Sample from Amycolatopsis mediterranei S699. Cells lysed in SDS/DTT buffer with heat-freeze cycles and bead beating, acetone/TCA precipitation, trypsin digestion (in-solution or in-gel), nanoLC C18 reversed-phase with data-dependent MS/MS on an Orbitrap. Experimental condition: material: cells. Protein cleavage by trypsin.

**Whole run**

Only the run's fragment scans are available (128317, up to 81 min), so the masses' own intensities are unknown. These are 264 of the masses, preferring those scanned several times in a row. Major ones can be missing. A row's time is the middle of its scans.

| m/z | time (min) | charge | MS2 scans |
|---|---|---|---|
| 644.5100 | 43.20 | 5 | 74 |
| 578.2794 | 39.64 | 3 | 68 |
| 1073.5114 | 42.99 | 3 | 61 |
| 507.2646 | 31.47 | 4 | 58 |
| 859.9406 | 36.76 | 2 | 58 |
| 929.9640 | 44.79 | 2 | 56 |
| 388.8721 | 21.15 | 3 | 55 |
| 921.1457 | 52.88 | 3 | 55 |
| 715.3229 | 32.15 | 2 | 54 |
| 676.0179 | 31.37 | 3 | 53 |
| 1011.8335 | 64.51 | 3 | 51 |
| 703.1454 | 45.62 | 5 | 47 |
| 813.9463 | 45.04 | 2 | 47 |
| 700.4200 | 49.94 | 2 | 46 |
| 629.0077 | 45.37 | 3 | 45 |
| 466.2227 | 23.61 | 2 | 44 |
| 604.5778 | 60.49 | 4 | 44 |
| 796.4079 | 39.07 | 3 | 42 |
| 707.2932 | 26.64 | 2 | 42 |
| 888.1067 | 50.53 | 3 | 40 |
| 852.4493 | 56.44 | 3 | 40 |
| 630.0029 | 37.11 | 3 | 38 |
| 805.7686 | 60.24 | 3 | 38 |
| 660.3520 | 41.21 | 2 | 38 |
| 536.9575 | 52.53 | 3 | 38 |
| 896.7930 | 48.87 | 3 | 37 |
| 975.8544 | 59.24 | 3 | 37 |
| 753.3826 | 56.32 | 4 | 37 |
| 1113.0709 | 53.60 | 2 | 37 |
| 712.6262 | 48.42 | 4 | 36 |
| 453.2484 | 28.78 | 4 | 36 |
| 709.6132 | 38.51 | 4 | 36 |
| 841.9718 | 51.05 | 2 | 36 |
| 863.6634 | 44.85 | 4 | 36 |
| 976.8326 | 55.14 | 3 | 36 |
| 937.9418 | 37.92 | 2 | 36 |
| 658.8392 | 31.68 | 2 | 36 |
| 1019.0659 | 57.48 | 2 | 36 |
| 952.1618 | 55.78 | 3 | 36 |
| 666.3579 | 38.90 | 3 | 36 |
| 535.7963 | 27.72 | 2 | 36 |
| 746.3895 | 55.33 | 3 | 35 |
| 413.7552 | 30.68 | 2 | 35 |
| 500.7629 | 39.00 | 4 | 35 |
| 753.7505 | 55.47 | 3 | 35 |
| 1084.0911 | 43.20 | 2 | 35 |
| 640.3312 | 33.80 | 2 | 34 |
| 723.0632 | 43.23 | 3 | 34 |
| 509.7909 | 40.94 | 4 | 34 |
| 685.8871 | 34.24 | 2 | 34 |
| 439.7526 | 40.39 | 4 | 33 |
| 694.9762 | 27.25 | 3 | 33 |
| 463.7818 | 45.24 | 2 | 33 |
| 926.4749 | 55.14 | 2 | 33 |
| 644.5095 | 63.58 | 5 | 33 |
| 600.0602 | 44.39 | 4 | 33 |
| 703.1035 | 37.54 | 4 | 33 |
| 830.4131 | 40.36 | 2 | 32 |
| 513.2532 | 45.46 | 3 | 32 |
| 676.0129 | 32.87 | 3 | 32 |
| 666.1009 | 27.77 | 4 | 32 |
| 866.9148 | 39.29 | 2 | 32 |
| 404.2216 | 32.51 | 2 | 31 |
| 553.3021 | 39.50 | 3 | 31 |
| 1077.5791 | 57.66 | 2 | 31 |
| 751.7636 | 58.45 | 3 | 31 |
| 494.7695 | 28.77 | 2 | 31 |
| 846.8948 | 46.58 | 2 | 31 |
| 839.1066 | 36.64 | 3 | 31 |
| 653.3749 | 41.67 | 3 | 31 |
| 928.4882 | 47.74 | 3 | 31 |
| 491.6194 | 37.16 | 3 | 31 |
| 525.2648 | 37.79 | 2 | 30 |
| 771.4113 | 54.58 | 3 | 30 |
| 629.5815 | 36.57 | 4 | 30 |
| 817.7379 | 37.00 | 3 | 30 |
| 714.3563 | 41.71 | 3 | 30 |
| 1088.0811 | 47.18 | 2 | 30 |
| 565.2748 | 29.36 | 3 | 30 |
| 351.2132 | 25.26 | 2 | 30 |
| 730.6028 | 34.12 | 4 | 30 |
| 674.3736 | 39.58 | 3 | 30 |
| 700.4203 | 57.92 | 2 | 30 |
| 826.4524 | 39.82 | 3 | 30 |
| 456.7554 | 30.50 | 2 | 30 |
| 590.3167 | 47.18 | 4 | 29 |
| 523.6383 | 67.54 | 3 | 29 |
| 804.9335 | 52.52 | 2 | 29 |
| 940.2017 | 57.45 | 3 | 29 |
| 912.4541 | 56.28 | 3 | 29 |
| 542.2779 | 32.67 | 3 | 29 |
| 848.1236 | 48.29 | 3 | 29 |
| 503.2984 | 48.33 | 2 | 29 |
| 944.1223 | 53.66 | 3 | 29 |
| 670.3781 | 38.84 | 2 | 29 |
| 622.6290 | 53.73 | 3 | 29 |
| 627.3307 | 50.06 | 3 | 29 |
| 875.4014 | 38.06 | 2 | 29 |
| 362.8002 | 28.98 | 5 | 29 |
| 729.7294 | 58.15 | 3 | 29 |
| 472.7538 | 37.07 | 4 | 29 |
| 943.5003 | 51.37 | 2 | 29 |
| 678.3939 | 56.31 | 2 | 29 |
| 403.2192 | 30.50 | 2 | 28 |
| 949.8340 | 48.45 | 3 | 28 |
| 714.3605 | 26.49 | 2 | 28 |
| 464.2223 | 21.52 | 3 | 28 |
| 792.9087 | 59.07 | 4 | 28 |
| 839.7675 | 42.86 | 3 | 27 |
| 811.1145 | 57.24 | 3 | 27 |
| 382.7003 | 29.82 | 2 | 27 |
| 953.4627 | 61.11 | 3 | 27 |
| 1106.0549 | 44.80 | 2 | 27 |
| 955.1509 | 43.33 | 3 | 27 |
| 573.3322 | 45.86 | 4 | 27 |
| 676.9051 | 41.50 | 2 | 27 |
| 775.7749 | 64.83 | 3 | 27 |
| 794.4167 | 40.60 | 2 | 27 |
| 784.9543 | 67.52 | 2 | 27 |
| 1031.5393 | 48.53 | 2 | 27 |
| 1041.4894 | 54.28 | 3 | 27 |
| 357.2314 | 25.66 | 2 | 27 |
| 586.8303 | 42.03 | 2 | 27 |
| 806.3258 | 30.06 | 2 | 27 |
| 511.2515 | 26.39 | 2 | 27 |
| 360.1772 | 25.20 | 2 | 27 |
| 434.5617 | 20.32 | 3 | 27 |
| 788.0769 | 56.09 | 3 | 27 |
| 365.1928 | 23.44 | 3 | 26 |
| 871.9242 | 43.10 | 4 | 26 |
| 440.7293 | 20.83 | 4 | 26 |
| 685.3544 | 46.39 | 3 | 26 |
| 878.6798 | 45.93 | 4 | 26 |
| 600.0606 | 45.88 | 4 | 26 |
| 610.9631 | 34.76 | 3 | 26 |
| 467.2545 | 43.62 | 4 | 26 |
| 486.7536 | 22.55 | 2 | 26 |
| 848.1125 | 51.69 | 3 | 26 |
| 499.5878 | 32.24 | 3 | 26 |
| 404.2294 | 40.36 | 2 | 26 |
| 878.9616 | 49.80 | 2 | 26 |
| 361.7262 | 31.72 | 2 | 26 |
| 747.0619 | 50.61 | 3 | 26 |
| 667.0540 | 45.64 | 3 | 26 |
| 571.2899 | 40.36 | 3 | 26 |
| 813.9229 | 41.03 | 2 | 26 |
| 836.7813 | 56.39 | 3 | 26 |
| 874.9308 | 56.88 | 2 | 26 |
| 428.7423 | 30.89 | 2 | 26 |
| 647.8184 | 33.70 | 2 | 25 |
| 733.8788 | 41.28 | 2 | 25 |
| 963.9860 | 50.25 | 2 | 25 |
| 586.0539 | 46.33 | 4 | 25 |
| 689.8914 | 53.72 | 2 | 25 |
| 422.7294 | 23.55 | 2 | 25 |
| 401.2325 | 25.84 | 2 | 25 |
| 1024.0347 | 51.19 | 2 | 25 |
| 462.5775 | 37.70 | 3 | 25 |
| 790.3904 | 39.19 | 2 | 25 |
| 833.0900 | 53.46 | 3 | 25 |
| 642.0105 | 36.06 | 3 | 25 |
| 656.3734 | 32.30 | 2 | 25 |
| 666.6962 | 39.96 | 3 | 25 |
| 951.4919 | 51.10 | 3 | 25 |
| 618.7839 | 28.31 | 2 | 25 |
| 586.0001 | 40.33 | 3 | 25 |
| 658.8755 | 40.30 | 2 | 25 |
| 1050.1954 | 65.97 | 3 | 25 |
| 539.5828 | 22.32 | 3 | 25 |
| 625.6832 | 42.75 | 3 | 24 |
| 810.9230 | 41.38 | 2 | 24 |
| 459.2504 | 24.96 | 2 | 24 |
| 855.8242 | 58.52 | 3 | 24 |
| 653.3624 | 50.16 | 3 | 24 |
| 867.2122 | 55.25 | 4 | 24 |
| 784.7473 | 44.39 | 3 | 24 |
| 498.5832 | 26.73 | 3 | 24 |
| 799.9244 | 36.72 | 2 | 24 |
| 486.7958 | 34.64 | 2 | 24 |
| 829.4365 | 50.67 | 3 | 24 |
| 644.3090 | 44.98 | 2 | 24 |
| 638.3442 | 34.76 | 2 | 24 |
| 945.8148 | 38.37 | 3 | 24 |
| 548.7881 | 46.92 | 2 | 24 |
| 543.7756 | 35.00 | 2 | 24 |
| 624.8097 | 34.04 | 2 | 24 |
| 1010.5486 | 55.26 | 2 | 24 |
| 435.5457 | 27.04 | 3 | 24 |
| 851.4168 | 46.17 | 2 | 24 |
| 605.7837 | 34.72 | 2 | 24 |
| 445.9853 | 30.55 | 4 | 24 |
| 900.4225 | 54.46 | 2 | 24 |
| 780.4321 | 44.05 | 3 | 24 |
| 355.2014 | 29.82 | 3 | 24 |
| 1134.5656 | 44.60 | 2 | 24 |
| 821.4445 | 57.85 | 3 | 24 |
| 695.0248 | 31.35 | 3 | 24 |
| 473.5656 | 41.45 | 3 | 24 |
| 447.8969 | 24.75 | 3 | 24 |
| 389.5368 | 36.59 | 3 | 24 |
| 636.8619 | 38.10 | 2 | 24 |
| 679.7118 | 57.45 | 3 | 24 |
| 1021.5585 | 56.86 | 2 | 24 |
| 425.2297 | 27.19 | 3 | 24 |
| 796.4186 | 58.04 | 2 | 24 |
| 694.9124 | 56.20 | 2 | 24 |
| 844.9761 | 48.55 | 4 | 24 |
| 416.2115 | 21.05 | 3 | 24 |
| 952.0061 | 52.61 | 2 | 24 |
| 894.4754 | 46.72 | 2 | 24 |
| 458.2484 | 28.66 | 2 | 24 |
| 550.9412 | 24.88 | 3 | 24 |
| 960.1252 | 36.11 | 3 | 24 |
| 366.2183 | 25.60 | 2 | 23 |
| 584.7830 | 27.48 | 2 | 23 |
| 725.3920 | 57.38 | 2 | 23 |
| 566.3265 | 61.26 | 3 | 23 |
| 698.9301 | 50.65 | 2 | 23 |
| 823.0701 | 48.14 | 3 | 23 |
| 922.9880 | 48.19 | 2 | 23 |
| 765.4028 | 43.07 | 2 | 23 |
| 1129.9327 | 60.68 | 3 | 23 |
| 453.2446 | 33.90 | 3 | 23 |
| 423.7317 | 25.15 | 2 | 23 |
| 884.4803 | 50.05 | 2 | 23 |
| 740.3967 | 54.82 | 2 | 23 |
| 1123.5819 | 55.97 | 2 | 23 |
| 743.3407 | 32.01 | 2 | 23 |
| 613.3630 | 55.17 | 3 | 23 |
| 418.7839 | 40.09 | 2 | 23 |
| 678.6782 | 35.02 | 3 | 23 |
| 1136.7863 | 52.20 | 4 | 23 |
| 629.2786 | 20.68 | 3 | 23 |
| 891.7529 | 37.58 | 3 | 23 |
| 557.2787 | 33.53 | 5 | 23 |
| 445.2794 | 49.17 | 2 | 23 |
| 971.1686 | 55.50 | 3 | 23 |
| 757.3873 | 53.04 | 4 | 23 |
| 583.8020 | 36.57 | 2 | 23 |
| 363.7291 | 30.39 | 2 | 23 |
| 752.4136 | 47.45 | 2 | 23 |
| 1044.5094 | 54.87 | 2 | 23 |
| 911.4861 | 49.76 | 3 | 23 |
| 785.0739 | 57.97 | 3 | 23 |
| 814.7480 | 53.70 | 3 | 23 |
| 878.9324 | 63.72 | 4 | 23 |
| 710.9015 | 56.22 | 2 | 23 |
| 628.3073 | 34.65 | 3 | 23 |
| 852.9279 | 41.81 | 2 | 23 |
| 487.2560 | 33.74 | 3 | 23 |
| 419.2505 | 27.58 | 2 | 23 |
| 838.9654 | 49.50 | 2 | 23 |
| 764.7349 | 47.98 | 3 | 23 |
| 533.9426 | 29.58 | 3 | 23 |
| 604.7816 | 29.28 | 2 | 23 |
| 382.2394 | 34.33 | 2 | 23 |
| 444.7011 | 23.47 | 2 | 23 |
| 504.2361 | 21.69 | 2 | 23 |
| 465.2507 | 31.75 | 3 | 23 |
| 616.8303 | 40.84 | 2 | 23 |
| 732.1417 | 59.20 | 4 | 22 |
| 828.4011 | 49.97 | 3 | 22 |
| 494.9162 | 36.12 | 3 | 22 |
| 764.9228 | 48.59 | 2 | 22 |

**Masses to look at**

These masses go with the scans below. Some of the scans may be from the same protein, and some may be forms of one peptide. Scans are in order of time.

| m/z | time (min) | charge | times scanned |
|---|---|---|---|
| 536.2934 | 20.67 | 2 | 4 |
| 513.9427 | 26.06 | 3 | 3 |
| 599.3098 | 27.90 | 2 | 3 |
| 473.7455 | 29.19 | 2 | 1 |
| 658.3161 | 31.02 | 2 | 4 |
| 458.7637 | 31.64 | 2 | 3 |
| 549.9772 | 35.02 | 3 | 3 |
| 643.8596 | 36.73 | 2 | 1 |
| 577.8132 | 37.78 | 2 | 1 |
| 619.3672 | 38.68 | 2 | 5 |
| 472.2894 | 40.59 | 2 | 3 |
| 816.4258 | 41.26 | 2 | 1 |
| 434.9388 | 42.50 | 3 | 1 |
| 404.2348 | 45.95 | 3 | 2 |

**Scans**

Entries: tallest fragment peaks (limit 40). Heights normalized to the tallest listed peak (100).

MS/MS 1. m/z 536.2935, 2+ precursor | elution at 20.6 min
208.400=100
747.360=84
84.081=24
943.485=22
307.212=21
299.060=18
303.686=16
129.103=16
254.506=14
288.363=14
Ranking:
1. KPVPESATSR	0.60
2. something unlisted	0.40
Protein: 6-deoxyerythronolide-B synthase (RAM_03155, A0A9R0NR57), if the peptide is right
Explained peaks:
- 747.360: y7
- 943.485: y9
- 307.212: b3-H2O
- 84.081: immonium K-NH3

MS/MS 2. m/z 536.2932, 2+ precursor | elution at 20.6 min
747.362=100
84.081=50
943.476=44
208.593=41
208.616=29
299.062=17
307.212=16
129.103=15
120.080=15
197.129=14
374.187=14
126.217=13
Ranking:
1. KPVPESATSR	0.60
2. something unlisted	0.40
Protein: 6-deoxyerythronolide-B synthase (RAM_03155, A0A9R0NR57), if the peptide is right
Explained peaks:
- 747.362: y7
- 374.187: y7^2
- 943.476: y9
- 307.212: b3-H2O
- 197.129: int(PV)
- 84.081: immonium K-NH3

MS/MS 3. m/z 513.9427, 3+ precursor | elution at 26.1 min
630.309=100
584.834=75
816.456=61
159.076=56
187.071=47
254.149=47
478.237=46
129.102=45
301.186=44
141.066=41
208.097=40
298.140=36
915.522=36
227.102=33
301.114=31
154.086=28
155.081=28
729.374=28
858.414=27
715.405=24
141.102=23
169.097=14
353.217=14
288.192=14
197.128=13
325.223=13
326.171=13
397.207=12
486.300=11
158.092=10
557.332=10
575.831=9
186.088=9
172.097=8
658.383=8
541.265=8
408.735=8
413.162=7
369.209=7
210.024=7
Ranking:
1. GENAPGVVTGTAGKPGK	0.99
Protein: 6-deoxyerythronolide-B synthase (RAM_03155, A0A9R0NR57)
Explained peaks:
- 301.186: y3
- 486.300: y5
- 557.332: y6
- 658.383: y7
- 715.405: y8
- 816.456: y9
- 408.735: y9^2
- 915.522: y10
- 584.834: y13^2
- 187.071: b2
- 301.114: b3
- 129.102: y1-H2O
- 575.831: y13-H2O^2
- 159.076: a2
- 254.149: int(PGV)
- 353.217: int(PGVV)

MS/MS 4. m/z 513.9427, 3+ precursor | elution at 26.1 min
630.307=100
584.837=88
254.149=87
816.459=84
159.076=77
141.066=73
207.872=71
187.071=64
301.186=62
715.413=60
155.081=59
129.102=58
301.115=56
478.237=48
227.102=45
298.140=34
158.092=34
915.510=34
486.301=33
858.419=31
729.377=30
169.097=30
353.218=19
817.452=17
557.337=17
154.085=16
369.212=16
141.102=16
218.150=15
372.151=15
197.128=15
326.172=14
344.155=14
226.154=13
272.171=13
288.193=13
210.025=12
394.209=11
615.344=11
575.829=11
Same precursor as scan 3 and at about the same time. Recurring here: that scan's b3, y3, y5, y6, y8, y9, y10 and y13^2.
Ranking:
1. GENAPGVVTGTAGKPGK	0.99
Protein: 6-deoxyerythronolide-B synthase (RAM_03155, A0A9R0NR57)
Explained peaks:
- 301.186: y3
- 486.301: y5
- 557.337: y6
- 715.413: y8
- 816.459: y9
- 915.510: y10
- 584.837: y13^2
- 187.071: b2
- 301.115: b3
- 372.151: b4
- 129.102: y1-H2O
- 575.829: y13-H2O^2
- 159.076: a2
- 344.155: a4
- 254.149: int(PGV)
- 353.218: int(PGVV)

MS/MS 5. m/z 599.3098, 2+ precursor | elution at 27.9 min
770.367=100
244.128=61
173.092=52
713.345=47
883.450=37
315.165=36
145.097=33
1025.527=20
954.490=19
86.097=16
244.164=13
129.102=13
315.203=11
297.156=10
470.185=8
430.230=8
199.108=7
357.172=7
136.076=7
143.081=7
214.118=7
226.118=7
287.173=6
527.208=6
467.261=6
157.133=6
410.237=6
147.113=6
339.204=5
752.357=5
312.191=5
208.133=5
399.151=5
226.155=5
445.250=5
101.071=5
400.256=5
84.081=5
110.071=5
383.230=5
Ranking:
1. TAAALGPGEDAPK	0.99
Protein: DUF4439 domain-containing protein (RAM_32520, A0A9R0P2J6)
Explained peaks:
- 147.113: y1
- 244.164: y2
- 315.203: y3
- 430.230: y4
- 713.345: y7
- 357.172: y7^2
- 770.367: y8
- 883.450: y9
- 954.490: y10
- 1025.527: y11
- 173.092: b2
- 244.128: b3
- 315.165: b4
- 129.102: y1-H2O
- 226.155: y2-H2O
- 752.357: y8-H2O
- 226.118: b3-H2O
- 297.156: b4-H2O
- 410.237: b5-H2O
- 467.261: b6-H2O
- 145.097: a2
- 287.173: a4
- 143.081: int(AA)
- 214.118: int(AAA)
- 339.204: int(ALGP)
- 399.151: int(PGED)
- 470.185: int(PGEDA)
- 84.081: immonium K-NH3
- 86.097: immonium L/I

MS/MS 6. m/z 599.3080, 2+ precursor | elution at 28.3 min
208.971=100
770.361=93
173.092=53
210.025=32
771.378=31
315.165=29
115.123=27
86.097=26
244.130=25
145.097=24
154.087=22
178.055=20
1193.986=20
The same precursor as scan 5 and at about the same time. The peaks in common include scan 5's b2, b3, b4 and y8.
Ranking:
1. TAAALGPGEDAPK	0.90
Protein: DUF4439 domain-containing protein (RAM_32520, A0A9R0P2J6)
Explained peaks:
- 770.361: y8
- 173.092: b2
- 244.130: b3
- 315.165: b4
- 145.097: a2
- 86.097: immonium L/I

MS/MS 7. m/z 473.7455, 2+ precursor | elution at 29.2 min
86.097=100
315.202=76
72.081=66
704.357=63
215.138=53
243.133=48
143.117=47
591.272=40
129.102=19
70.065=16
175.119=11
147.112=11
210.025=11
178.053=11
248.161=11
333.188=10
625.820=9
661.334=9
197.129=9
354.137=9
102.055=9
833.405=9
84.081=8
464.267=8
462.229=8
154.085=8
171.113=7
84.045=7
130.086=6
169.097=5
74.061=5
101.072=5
Ranking:
1. LEIEEASR	0.99
Protein: 6-deoxyerythronolide-B synthase (RAM_03155, A0A9R0NR57)
Explained peaks:
- 175.119: y1
- 333.188: y3
- 462.229: y4
- 591.272: y5
- 704.357: y6
- 833.405: y7
- 243.133: b2
- 215.138: a2
- 84.045: immonium E-H2O
- 86.097: immonium L/I
- 102.055: immonium E

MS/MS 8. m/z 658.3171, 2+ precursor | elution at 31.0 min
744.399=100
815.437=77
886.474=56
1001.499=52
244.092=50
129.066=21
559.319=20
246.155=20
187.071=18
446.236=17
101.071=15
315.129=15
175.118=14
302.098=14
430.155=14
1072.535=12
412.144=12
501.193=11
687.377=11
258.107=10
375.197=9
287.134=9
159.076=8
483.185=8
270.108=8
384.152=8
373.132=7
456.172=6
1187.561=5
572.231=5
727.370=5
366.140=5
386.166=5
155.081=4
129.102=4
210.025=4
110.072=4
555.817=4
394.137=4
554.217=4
Ranking:
1. GADADAAGQLAEAR	0.99
Protein: DUF4439 domain-containing protein (RAM_32520, A0A9R0P2J6)
Explained peaks:
- 175.118: y1
- 246.155: y2
- 375.197: y3
- 446.236: y4
- 559.319: y5
- 687.377: y6
- 744.399: y7
- 815.437: y8
- 886.474: y9
- 1001.499: y10
- 1072.535: y11
- 1187.561: y12
- 129.066: b2
- 244.092: b3
- 315.129: b4
- 430.155: b5
- 501.193: b6
- 572.231: b7
- 727.370: y7-NH3
- 412.144: b5-H2O
- 483.185: b6-H2O
- 554.217: b7-H2O
- 101.071: a2
- 287.134: a4
- 159.076: int(AD-CO)
- 187.071: int(AD)
- 258.107: int(ADA)
- 302.098: int(DAD)
- 373.132: int(ADAD)

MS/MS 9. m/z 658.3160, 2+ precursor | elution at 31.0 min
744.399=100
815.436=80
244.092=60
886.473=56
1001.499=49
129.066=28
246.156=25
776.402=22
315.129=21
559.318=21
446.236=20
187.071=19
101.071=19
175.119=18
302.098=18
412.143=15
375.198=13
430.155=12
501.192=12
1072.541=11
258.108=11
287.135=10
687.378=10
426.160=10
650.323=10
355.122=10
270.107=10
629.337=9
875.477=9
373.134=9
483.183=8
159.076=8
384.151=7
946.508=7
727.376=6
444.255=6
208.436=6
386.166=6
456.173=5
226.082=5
The same precursor as scan 8 and at about the same time. Recurring here: that scan's y4, y5, y6, y7, y8, y9, y10 and y11.
Ranking:
1. GADADAAGQLAEAR	0.99
Protein: DUF4439 domain-containing protein (RAM_32520, A0A9R0P2J6)
Explained peaks:
- 175.119: y1
- 246.156: y2
- 375.198: y3
- 446.236: y4
- 559.318: y5
- 687.378: y6
- 744.399: y7
- 815.436: y8
- 886.473: y9
- 1001.499: y10
- 1072.541: y11
- 129.066: b2
- 244.092: b3
- 315.129: b4
- 430.155: b5
- 501.192: b6
- 727.376: y7-NH3
- 226.082: b3-H2O
- 412.143: b5-H2O
- 483.183: b6-H2O
- 101.071: a2
- 287.135: a4
- 159.076: int(AD-CO)
- 187.071: int(AD)
- 258.108: int(ADA)
- 302.098: int(DAD)
- 373.134: int(ADAD)

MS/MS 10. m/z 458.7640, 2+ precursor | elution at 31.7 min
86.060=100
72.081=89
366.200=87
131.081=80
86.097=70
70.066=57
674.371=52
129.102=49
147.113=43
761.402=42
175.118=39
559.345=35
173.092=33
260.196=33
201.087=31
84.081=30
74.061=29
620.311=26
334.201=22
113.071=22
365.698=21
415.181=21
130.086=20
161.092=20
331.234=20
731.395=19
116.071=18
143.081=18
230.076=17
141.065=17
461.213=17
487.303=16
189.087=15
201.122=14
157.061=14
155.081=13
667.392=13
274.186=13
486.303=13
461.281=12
Ranking:
1. EAVRGGSLK	0.70
2. something unlisted	0.30
Protein: Luciferase-like domain-containing protein (RAM_14195, A0A9R0NVA6), if the peptide is right
Explained peaks:
- 147.113: y1
- 260.196: y2
- 461.281: y5
- 201.087: b2
- 129.102: y1-H2O
- 130.086: y1-NH3
- 173.092: a2
- 72.081: immonium V
- 84.081: immonium K-NH3
- 86.097: immonium L/I

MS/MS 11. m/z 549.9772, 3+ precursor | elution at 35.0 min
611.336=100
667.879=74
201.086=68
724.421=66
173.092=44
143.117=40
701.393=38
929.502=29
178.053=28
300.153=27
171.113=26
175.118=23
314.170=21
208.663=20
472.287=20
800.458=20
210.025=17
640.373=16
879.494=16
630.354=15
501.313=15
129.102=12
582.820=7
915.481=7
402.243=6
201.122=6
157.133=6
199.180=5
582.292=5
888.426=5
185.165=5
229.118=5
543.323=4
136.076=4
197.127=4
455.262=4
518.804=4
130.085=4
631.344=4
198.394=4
Ranking:
1. AELLGERPAAPAPVTR	0.99
Protein: 6-deoxyerythronolide-B synthase (RAM_03155, A0A9R0NR57)
Explained peaks:
- 175.118: y1
- 472.287: y4
- 543.323: y5
- 640.373: y6
- 879.494: y9
- 582.820: y11^2
- 611.336: y12^2
- 667.879: y13^2
- 724.421: y14^2
- 201.086: b2
- 314.170: b3
- 455.262: y4-NH3
- 173.092: a2
- 197.127: int(PV)
- 201.122: int(VT)
Probably mixed in: AVEVAEVAGVR (2+), giving b2 171.113, b3 300.153, y4 402.243, y5 501.313, y6 630.354, y7 701.393, y8 800.458, y9 929.502

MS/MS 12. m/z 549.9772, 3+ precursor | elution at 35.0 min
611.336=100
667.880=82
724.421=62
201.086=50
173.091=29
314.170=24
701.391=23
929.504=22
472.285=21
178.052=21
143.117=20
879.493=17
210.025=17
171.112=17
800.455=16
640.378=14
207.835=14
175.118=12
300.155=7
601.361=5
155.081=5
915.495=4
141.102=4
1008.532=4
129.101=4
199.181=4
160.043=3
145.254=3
The same precursor as scan 11 and at about the same time. Recurring here: scan 11's b3, y1, y4, y6, y9, y12^2, y13^2 and y14^2.
Ranking:
1. AELLGERPAAPAPVTR	0.90
Protein: 6-deoxyerythronolide-B synthase (RAM_03155, A0A9R0NR57)
Explained peaks:
- 175.118: y1
- 472.285: y4
- 640.378: y6
- 879.493: y9
- 611.336: y12^2
- 667.880: y13^2
- 724.421: y14^2
- 201.086: b2
- 314.170: b3
- 173.091: a2
Probably mixed in: AVEVAEVAGVR (2+), giving b2 171.112, b3 300.155, y7 701.391, y8 800.455, y9 929.504

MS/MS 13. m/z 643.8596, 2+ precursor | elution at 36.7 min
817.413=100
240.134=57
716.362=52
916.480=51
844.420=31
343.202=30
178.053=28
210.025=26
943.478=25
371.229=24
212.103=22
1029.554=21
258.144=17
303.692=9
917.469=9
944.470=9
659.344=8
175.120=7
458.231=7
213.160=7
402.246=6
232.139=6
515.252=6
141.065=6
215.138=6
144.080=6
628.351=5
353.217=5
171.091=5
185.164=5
Ranking:
1. GTVLVTGGAEGLGR	0.99
Protein: 6-deoxyerythronolide-B synthase (RAM_03155, A0A9R0NR57)
Explained peaks:
- 175.120: y1
- 232.139: y2
- 402.246: y4
- 659.344: y7
- 716.362: y8
- 817.413: y9
- 916.480: y10
- 1029.554: y11
- 258.144: b3
- 371.229: b4
- 141.065: b2-H2O
- 240.134: b3-H2O
- 353.217: b4-H2O
- 185.164: int(VL-CO)
- 213.160: int(VL)

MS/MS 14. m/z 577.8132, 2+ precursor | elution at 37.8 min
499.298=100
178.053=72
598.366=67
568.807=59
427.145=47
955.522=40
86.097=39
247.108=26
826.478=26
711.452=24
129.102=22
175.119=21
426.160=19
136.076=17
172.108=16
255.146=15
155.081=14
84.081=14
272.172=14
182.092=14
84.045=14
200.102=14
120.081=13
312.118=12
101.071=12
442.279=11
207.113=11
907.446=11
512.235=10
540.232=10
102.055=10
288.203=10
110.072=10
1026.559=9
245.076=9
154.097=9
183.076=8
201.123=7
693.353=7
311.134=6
Ranking:
1. QAEDLVGGLPR	0.99
Protein: DUF4439 domain-containing protein (RAM_32520, A0A9R0P2J6)
Explained peaks:
- 175.119: y1
- 272.172: y2
- 442.279: y4
- 499.298: y5
- 598.366: y6
- 711.452: y7
- 826.478: y8
- 955.522: y9
- 1026.559: y10
- 200.102: b2
- 255.146: y2-NH3
- 182.092: b2-H2O
- 183.076: b2-NH3
- 311.134: b3-H2O
- 312.118: b3-NH3
- 426.160: b4-H2O
- 427.145: b4-NH3
- 540.232: b5-NH3
- 101.071: a1
- 172.108: a2
- 568.807: p-H2O^2
- 245.076: int(ED)
- 84.045: immonium E-H2O
- 86.097: immonium L/I
- 102.055: immonium E

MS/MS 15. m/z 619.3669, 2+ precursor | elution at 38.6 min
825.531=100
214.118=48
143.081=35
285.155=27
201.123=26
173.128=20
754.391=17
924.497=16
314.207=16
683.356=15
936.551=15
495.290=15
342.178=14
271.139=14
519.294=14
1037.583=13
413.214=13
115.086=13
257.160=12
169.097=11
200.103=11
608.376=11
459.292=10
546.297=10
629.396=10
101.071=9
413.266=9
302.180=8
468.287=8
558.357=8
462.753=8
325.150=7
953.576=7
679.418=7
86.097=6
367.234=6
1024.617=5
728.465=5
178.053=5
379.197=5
Ranking:
1. AAAAQPVAVQIAK	0.99
Protein: Phosphocarrier protein HPr (RAM_13850, A0A9R0NV85)
Explained peaks:
- 459.292: y4
- 558.357: y5
- 629.396: y6
- 728.465: y7
- 413.266: y8^2
- 953.576: y9
- 1024.617: y10
- 143.081: b2
- 214.118: b3
- 285.155: b4
- 413.214: b5
- 201.123: y2-NH3
- 314.207: y3-NH3
- 936.551: y9-NH3
- 115.086: a2
- 257.160: a4
- 200.103: int(AQ)
- 271.139: int(AAQ)
- 342.178: int(AAAQ)
- 367.234: int(PVAV)
- 495.290: int(PVAVQ)
- 608.376: int(PVAVQI)
- 86.097: immonium L/I
- 101.071: immonium Q
Probably mixed in: TVLVAAHGNSLR (2+), giving y5 546.297, y6 683.356, y7 754.391, y9 924.497, y10 1037.583

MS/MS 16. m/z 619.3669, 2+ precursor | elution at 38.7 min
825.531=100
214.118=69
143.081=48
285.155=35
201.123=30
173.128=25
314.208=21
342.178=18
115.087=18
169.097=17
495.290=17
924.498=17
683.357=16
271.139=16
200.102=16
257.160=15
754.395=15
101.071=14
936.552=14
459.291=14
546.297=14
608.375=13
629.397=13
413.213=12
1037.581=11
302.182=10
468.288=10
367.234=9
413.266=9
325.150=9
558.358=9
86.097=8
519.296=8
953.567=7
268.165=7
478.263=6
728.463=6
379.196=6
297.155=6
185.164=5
Same precursor as scan 15 and at about the same time. Shared peaks include that scan's b4, b5, y4, y5, y6, y7, y8^2 and y9.
Ranking:
1. AAAAQPVAVQIAK	0.99
Protein: Phosphocarrier protein HPr (RAM_13850, A0A9R0NV85)
Explained peaks:
- 459.291: y4
- 558.358: y5
- 629.397: y6
- 728.463: y7
- 413.266: y8^2
- 953.567: y9
- 143.081: b2
- 214.118: b3
- 285.155: b4
- 413.213: b5
- 201.123: y2-NH3
- 314.208: y3-NH3
- 936.552: y9-NH3
- 115.087: a2
- 257.160: a4
- 200.102: int(AQ)
- 268.165: int(PVA)
- 271.139: int(AAQ)
- 297.155: int(AQP)
- 342.178: int(AAAQ)
- 367.234: int(PVAV)
- 495.290: int(PVAVQ)
- 608.375: int(PVAVQI)
- 86.097: immonium L/I
- 101.071: immonium Q
Probably mixed in: TVLVAAHGNSLR (2+), giving y5 546.297, y6 683.357, y7 754.395, y9 924.498, y10 1037.581

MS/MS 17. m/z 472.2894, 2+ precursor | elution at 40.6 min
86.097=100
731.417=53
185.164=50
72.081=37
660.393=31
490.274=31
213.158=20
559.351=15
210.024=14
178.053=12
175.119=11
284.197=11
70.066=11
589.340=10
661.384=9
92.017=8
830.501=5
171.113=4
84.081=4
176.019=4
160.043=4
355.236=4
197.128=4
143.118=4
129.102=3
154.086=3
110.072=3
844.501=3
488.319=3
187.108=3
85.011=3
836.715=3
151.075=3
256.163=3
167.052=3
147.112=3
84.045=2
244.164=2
Ranking:
1. VLAAVPFAR	0.99
Protein: 6-deoxyerythronolide-B synthase (RAM_03155, A0A9R0NR57)
Explained peaks:
- 175.119: y1
- 490.274: y4
- 589.340: y5
- 660.393: y6
- 731.417: y7
- 844.501: y8
- 213.158: b2
- 284.197: b3
- 355.236: b4
- 185.164: a2
- 143.118: int(AV-CO)
- 171.113: int(AV)
- 197.128: int(VP)
- 256.163: int(LAA)
- 70.066: immonium P
- 72.081: immonium V
- 86.097: immonium L/I

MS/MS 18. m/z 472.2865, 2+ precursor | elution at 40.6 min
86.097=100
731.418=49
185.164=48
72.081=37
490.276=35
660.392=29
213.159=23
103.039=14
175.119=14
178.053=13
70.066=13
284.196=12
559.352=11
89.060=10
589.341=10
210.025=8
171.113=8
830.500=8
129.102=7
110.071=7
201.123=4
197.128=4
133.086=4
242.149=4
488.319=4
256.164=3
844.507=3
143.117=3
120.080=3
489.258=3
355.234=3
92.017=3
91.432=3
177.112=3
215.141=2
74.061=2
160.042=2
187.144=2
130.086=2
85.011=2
The same precursor as scan 17 and at about the same time. The peaks in common include that scan's b2, b3, b4, y1, y4, y5, y7 and y8.
Ranking:
1. VLAAVPFAR	0.90
Protein: 6-deoxyerythronolide-B synthase (RAM_03155, A0A9R0NR57)
Explained peaks:
- 175.119: y1
- 490.276: y4
- 589.341: y5
- 731.418: y7
- 844.507: y8
- 213.159: b2
- 284.196: b3
- 355.234: b4
- 185.164: a2
- 143.117: int(AV-CO)
- 171.113: int(AV)
- 197.128: int(VP)
- 242.149: int(AAV)
- 256.164: int(LAA)
- 70.066: immonium P
- 72.081: immonium V
- 86.097: immonium L/I
- 120.080: immonium F

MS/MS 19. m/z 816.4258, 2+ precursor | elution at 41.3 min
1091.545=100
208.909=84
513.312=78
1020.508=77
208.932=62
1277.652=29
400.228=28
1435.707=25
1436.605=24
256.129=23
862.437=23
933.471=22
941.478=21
Ranking:
1. VPSASVASAYADLPAGR	0.99
Protein: Luciferase-like domain-containing protein (RAM_14195, A0A9R0NVA6)
Explained peaks:
- 400.228: y4
- 513.312: y5
- 862.437: y8
- 1020.508: y10
- 1091.545: y11
- 1277.652: y13
- 1435.707: y15
- 933.471: b10
- 256.129: int(PSA)

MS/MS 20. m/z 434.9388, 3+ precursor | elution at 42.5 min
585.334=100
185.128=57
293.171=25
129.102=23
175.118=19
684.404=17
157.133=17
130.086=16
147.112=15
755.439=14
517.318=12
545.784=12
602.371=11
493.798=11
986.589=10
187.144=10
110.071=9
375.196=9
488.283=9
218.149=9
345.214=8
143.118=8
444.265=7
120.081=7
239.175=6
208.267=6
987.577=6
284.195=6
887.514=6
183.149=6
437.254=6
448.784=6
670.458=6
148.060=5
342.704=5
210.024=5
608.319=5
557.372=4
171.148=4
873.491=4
Ranking:
1. VGLHARPAALVAK	0.99
Protein: Phosphocarrier protein HPr (RAM_13850, A0A9R0NV85)
Explained peaks:
- 147.112: y1
- 218.149: y2
- 448.784: y9^2
- 517.318: y10^2
- 345.214: y10^3
- 602.371: y12^2
- 873.491: b9
- 437.254: b9^2
- 986.589: b10
- 493.798: b10^2
- 130.086: y1-NH3
- 129.102: a2
- 284.195: int(ALV)
- 110.071: immonium H

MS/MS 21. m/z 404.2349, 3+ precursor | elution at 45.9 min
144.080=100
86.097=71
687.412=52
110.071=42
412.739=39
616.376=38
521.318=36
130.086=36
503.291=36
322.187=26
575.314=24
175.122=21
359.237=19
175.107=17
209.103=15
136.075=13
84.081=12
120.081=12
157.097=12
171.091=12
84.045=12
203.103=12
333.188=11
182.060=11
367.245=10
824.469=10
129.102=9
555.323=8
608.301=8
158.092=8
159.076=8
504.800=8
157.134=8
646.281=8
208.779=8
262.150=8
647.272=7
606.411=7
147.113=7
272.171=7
Ranking:
1. TTALHALVAASR	0.99
Protein: DUF4439 domain-containing protein (RAM_32520, A0A9R0P2J6)
Explained peaks:
- 262.150: y2
- 333.188: y3
- 503.291: y5
- 616.376: y6
- 687.412: y7
- 824.469: y8
- 412.739: y8^2
- 504.800: y10^2
- 555.323: y11^2
- 203.103: b2
- 158.092: y1-NH3
- 175.107: a2
- 159.076: int(AS)
- 209.103: int(HA)
- 322.187: int(ALH)
- 86.097: immonium L/I
- 110.071: immonium H

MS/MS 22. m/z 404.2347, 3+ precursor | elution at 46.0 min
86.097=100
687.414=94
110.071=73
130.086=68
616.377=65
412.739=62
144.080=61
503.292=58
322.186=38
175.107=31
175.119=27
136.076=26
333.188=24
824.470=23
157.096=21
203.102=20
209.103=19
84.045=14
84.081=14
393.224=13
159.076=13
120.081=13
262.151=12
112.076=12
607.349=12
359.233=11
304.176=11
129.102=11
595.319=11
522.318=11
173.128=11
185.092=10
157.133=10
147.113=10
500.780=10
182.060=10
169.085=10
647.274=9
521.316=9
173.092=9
Same precursor as scan 21 and at about the same time. The peaks in common include that scan's b2, y2, y3, y5, y6, y7, y8 and y8^2.
Ranking:
1. TTALHALVAASR	0.99
Protein: DUF4439 domain-containing protein (RAM_32520, A0A9R0P2J6)
Explained peaks:
- 175.119: y1
- 262.151: y2
- 333.188: y3
- 503.292: y5
- 616.377: y6
- 687.414: y7
- 824.470: y8
- 412.739: y8^2
- 203.102: b2
- 595.319: b6
- 185.092: b2-H2O
- 175.107: a2
- 159.076: int(AS)
- 173.092: int(TA)
- 209.103: int(HA)
- 322.186: int(ALH)
- 393.224: int(ALHA)
- 86.097: immonium L/I
- 110.071: immonium H

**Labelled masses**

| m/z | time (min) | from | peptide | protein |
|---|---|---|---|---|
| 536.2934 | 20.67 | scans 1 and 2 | KPVPESATSR (uncertain) | 6-deoxyerythronolide-B synthase (A0A9R0NR57), if the peptide is right |
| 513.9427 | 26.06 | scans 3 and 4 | GENAPGVVTGTAGKPGK | 6-deoxyerythronolide-B synthase (A0A9R0NR57) |
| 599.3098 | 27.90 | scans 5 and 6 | TAAALGPGEDAPK | DUF4439 domain-containing protein (A0A9R0P2J6) |
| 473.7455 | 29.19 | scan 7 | LEIEEASR | 6-deoxyerythronolide-B synthase (A0A9R0NR57) |
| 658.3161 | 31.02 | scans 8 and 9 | GADADAAGQLAEAR | DUF4439 domain-containing protein (A0A9R0P2J6) |
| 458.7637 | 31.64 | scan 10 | EAVRGGSLK (uncertain) | Luciferase-like domain-containing protein (A0A9R0NVA6), if the peptide is right |
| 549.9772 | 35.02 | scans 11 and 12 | AELLGERPAAPAPVTR | 6-deoxyerythronolide-B synthase (A0A9R0NR57) |
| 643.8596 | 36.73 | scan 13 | GTVLVTGGAEGLGR | 6-deoxyerythronolide-B synthase (A0A9R0NR57) |
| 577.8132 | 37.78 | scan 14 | QAEDLVGGLPR | DUF4439 domain-containing protein (A0A9R0P2J6) |
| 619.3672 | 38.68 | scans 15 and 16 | AAAAQPVAVQIAK | Phosphocarrier protein HPr (A0A9R0NV85) |
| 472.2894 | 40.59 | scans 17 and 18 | VLAAVPFAR | 6-deoxyerythronolide-B synthase (A0A9R0NR57) |
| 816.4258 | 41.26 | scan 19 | VPSASVASAYADLPAGR | Luciferase-like domain-containing protein (A0A9R0NVA6) |
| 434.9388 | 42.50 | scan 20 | VGLHARPAALVAK | Phosphocarrier protein HPr (A0A9R0NV85) |
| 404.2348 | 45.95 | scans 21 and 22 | TTALHALVAASR | DUF4439 domain-containing protein (A0A9R0P2J6) |

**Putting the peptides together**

- Scans 3, 4, 7, 11, 12, 13, 17 and 18: 5 peptides of 6-deoxyerythronolide-B synthase (RAM_03155, A0A9R0NR57). These scans cover residues 3152-3167, 3676-3692, 4146-4153, 4307-4320 and 4671-4679 of its 4735 residues. Scans 1 and 2 may belong here too.
- Scans 5, 6, 8, 9, 14, 21 and 22: 4 peptides of DUF4439 domain-containing protein (RAM_32520, A0A9R0P2J6). These scans cover residues 60-73, 117-127, 146-158 and 277-288 of its 311 residues.
- Scans 15, 16 and 20: 2 peptides of Phosphocarrier protein HPr (RAM_13850, A0A9R0NV85). These scans cover residues 12-37 of its 88 residues.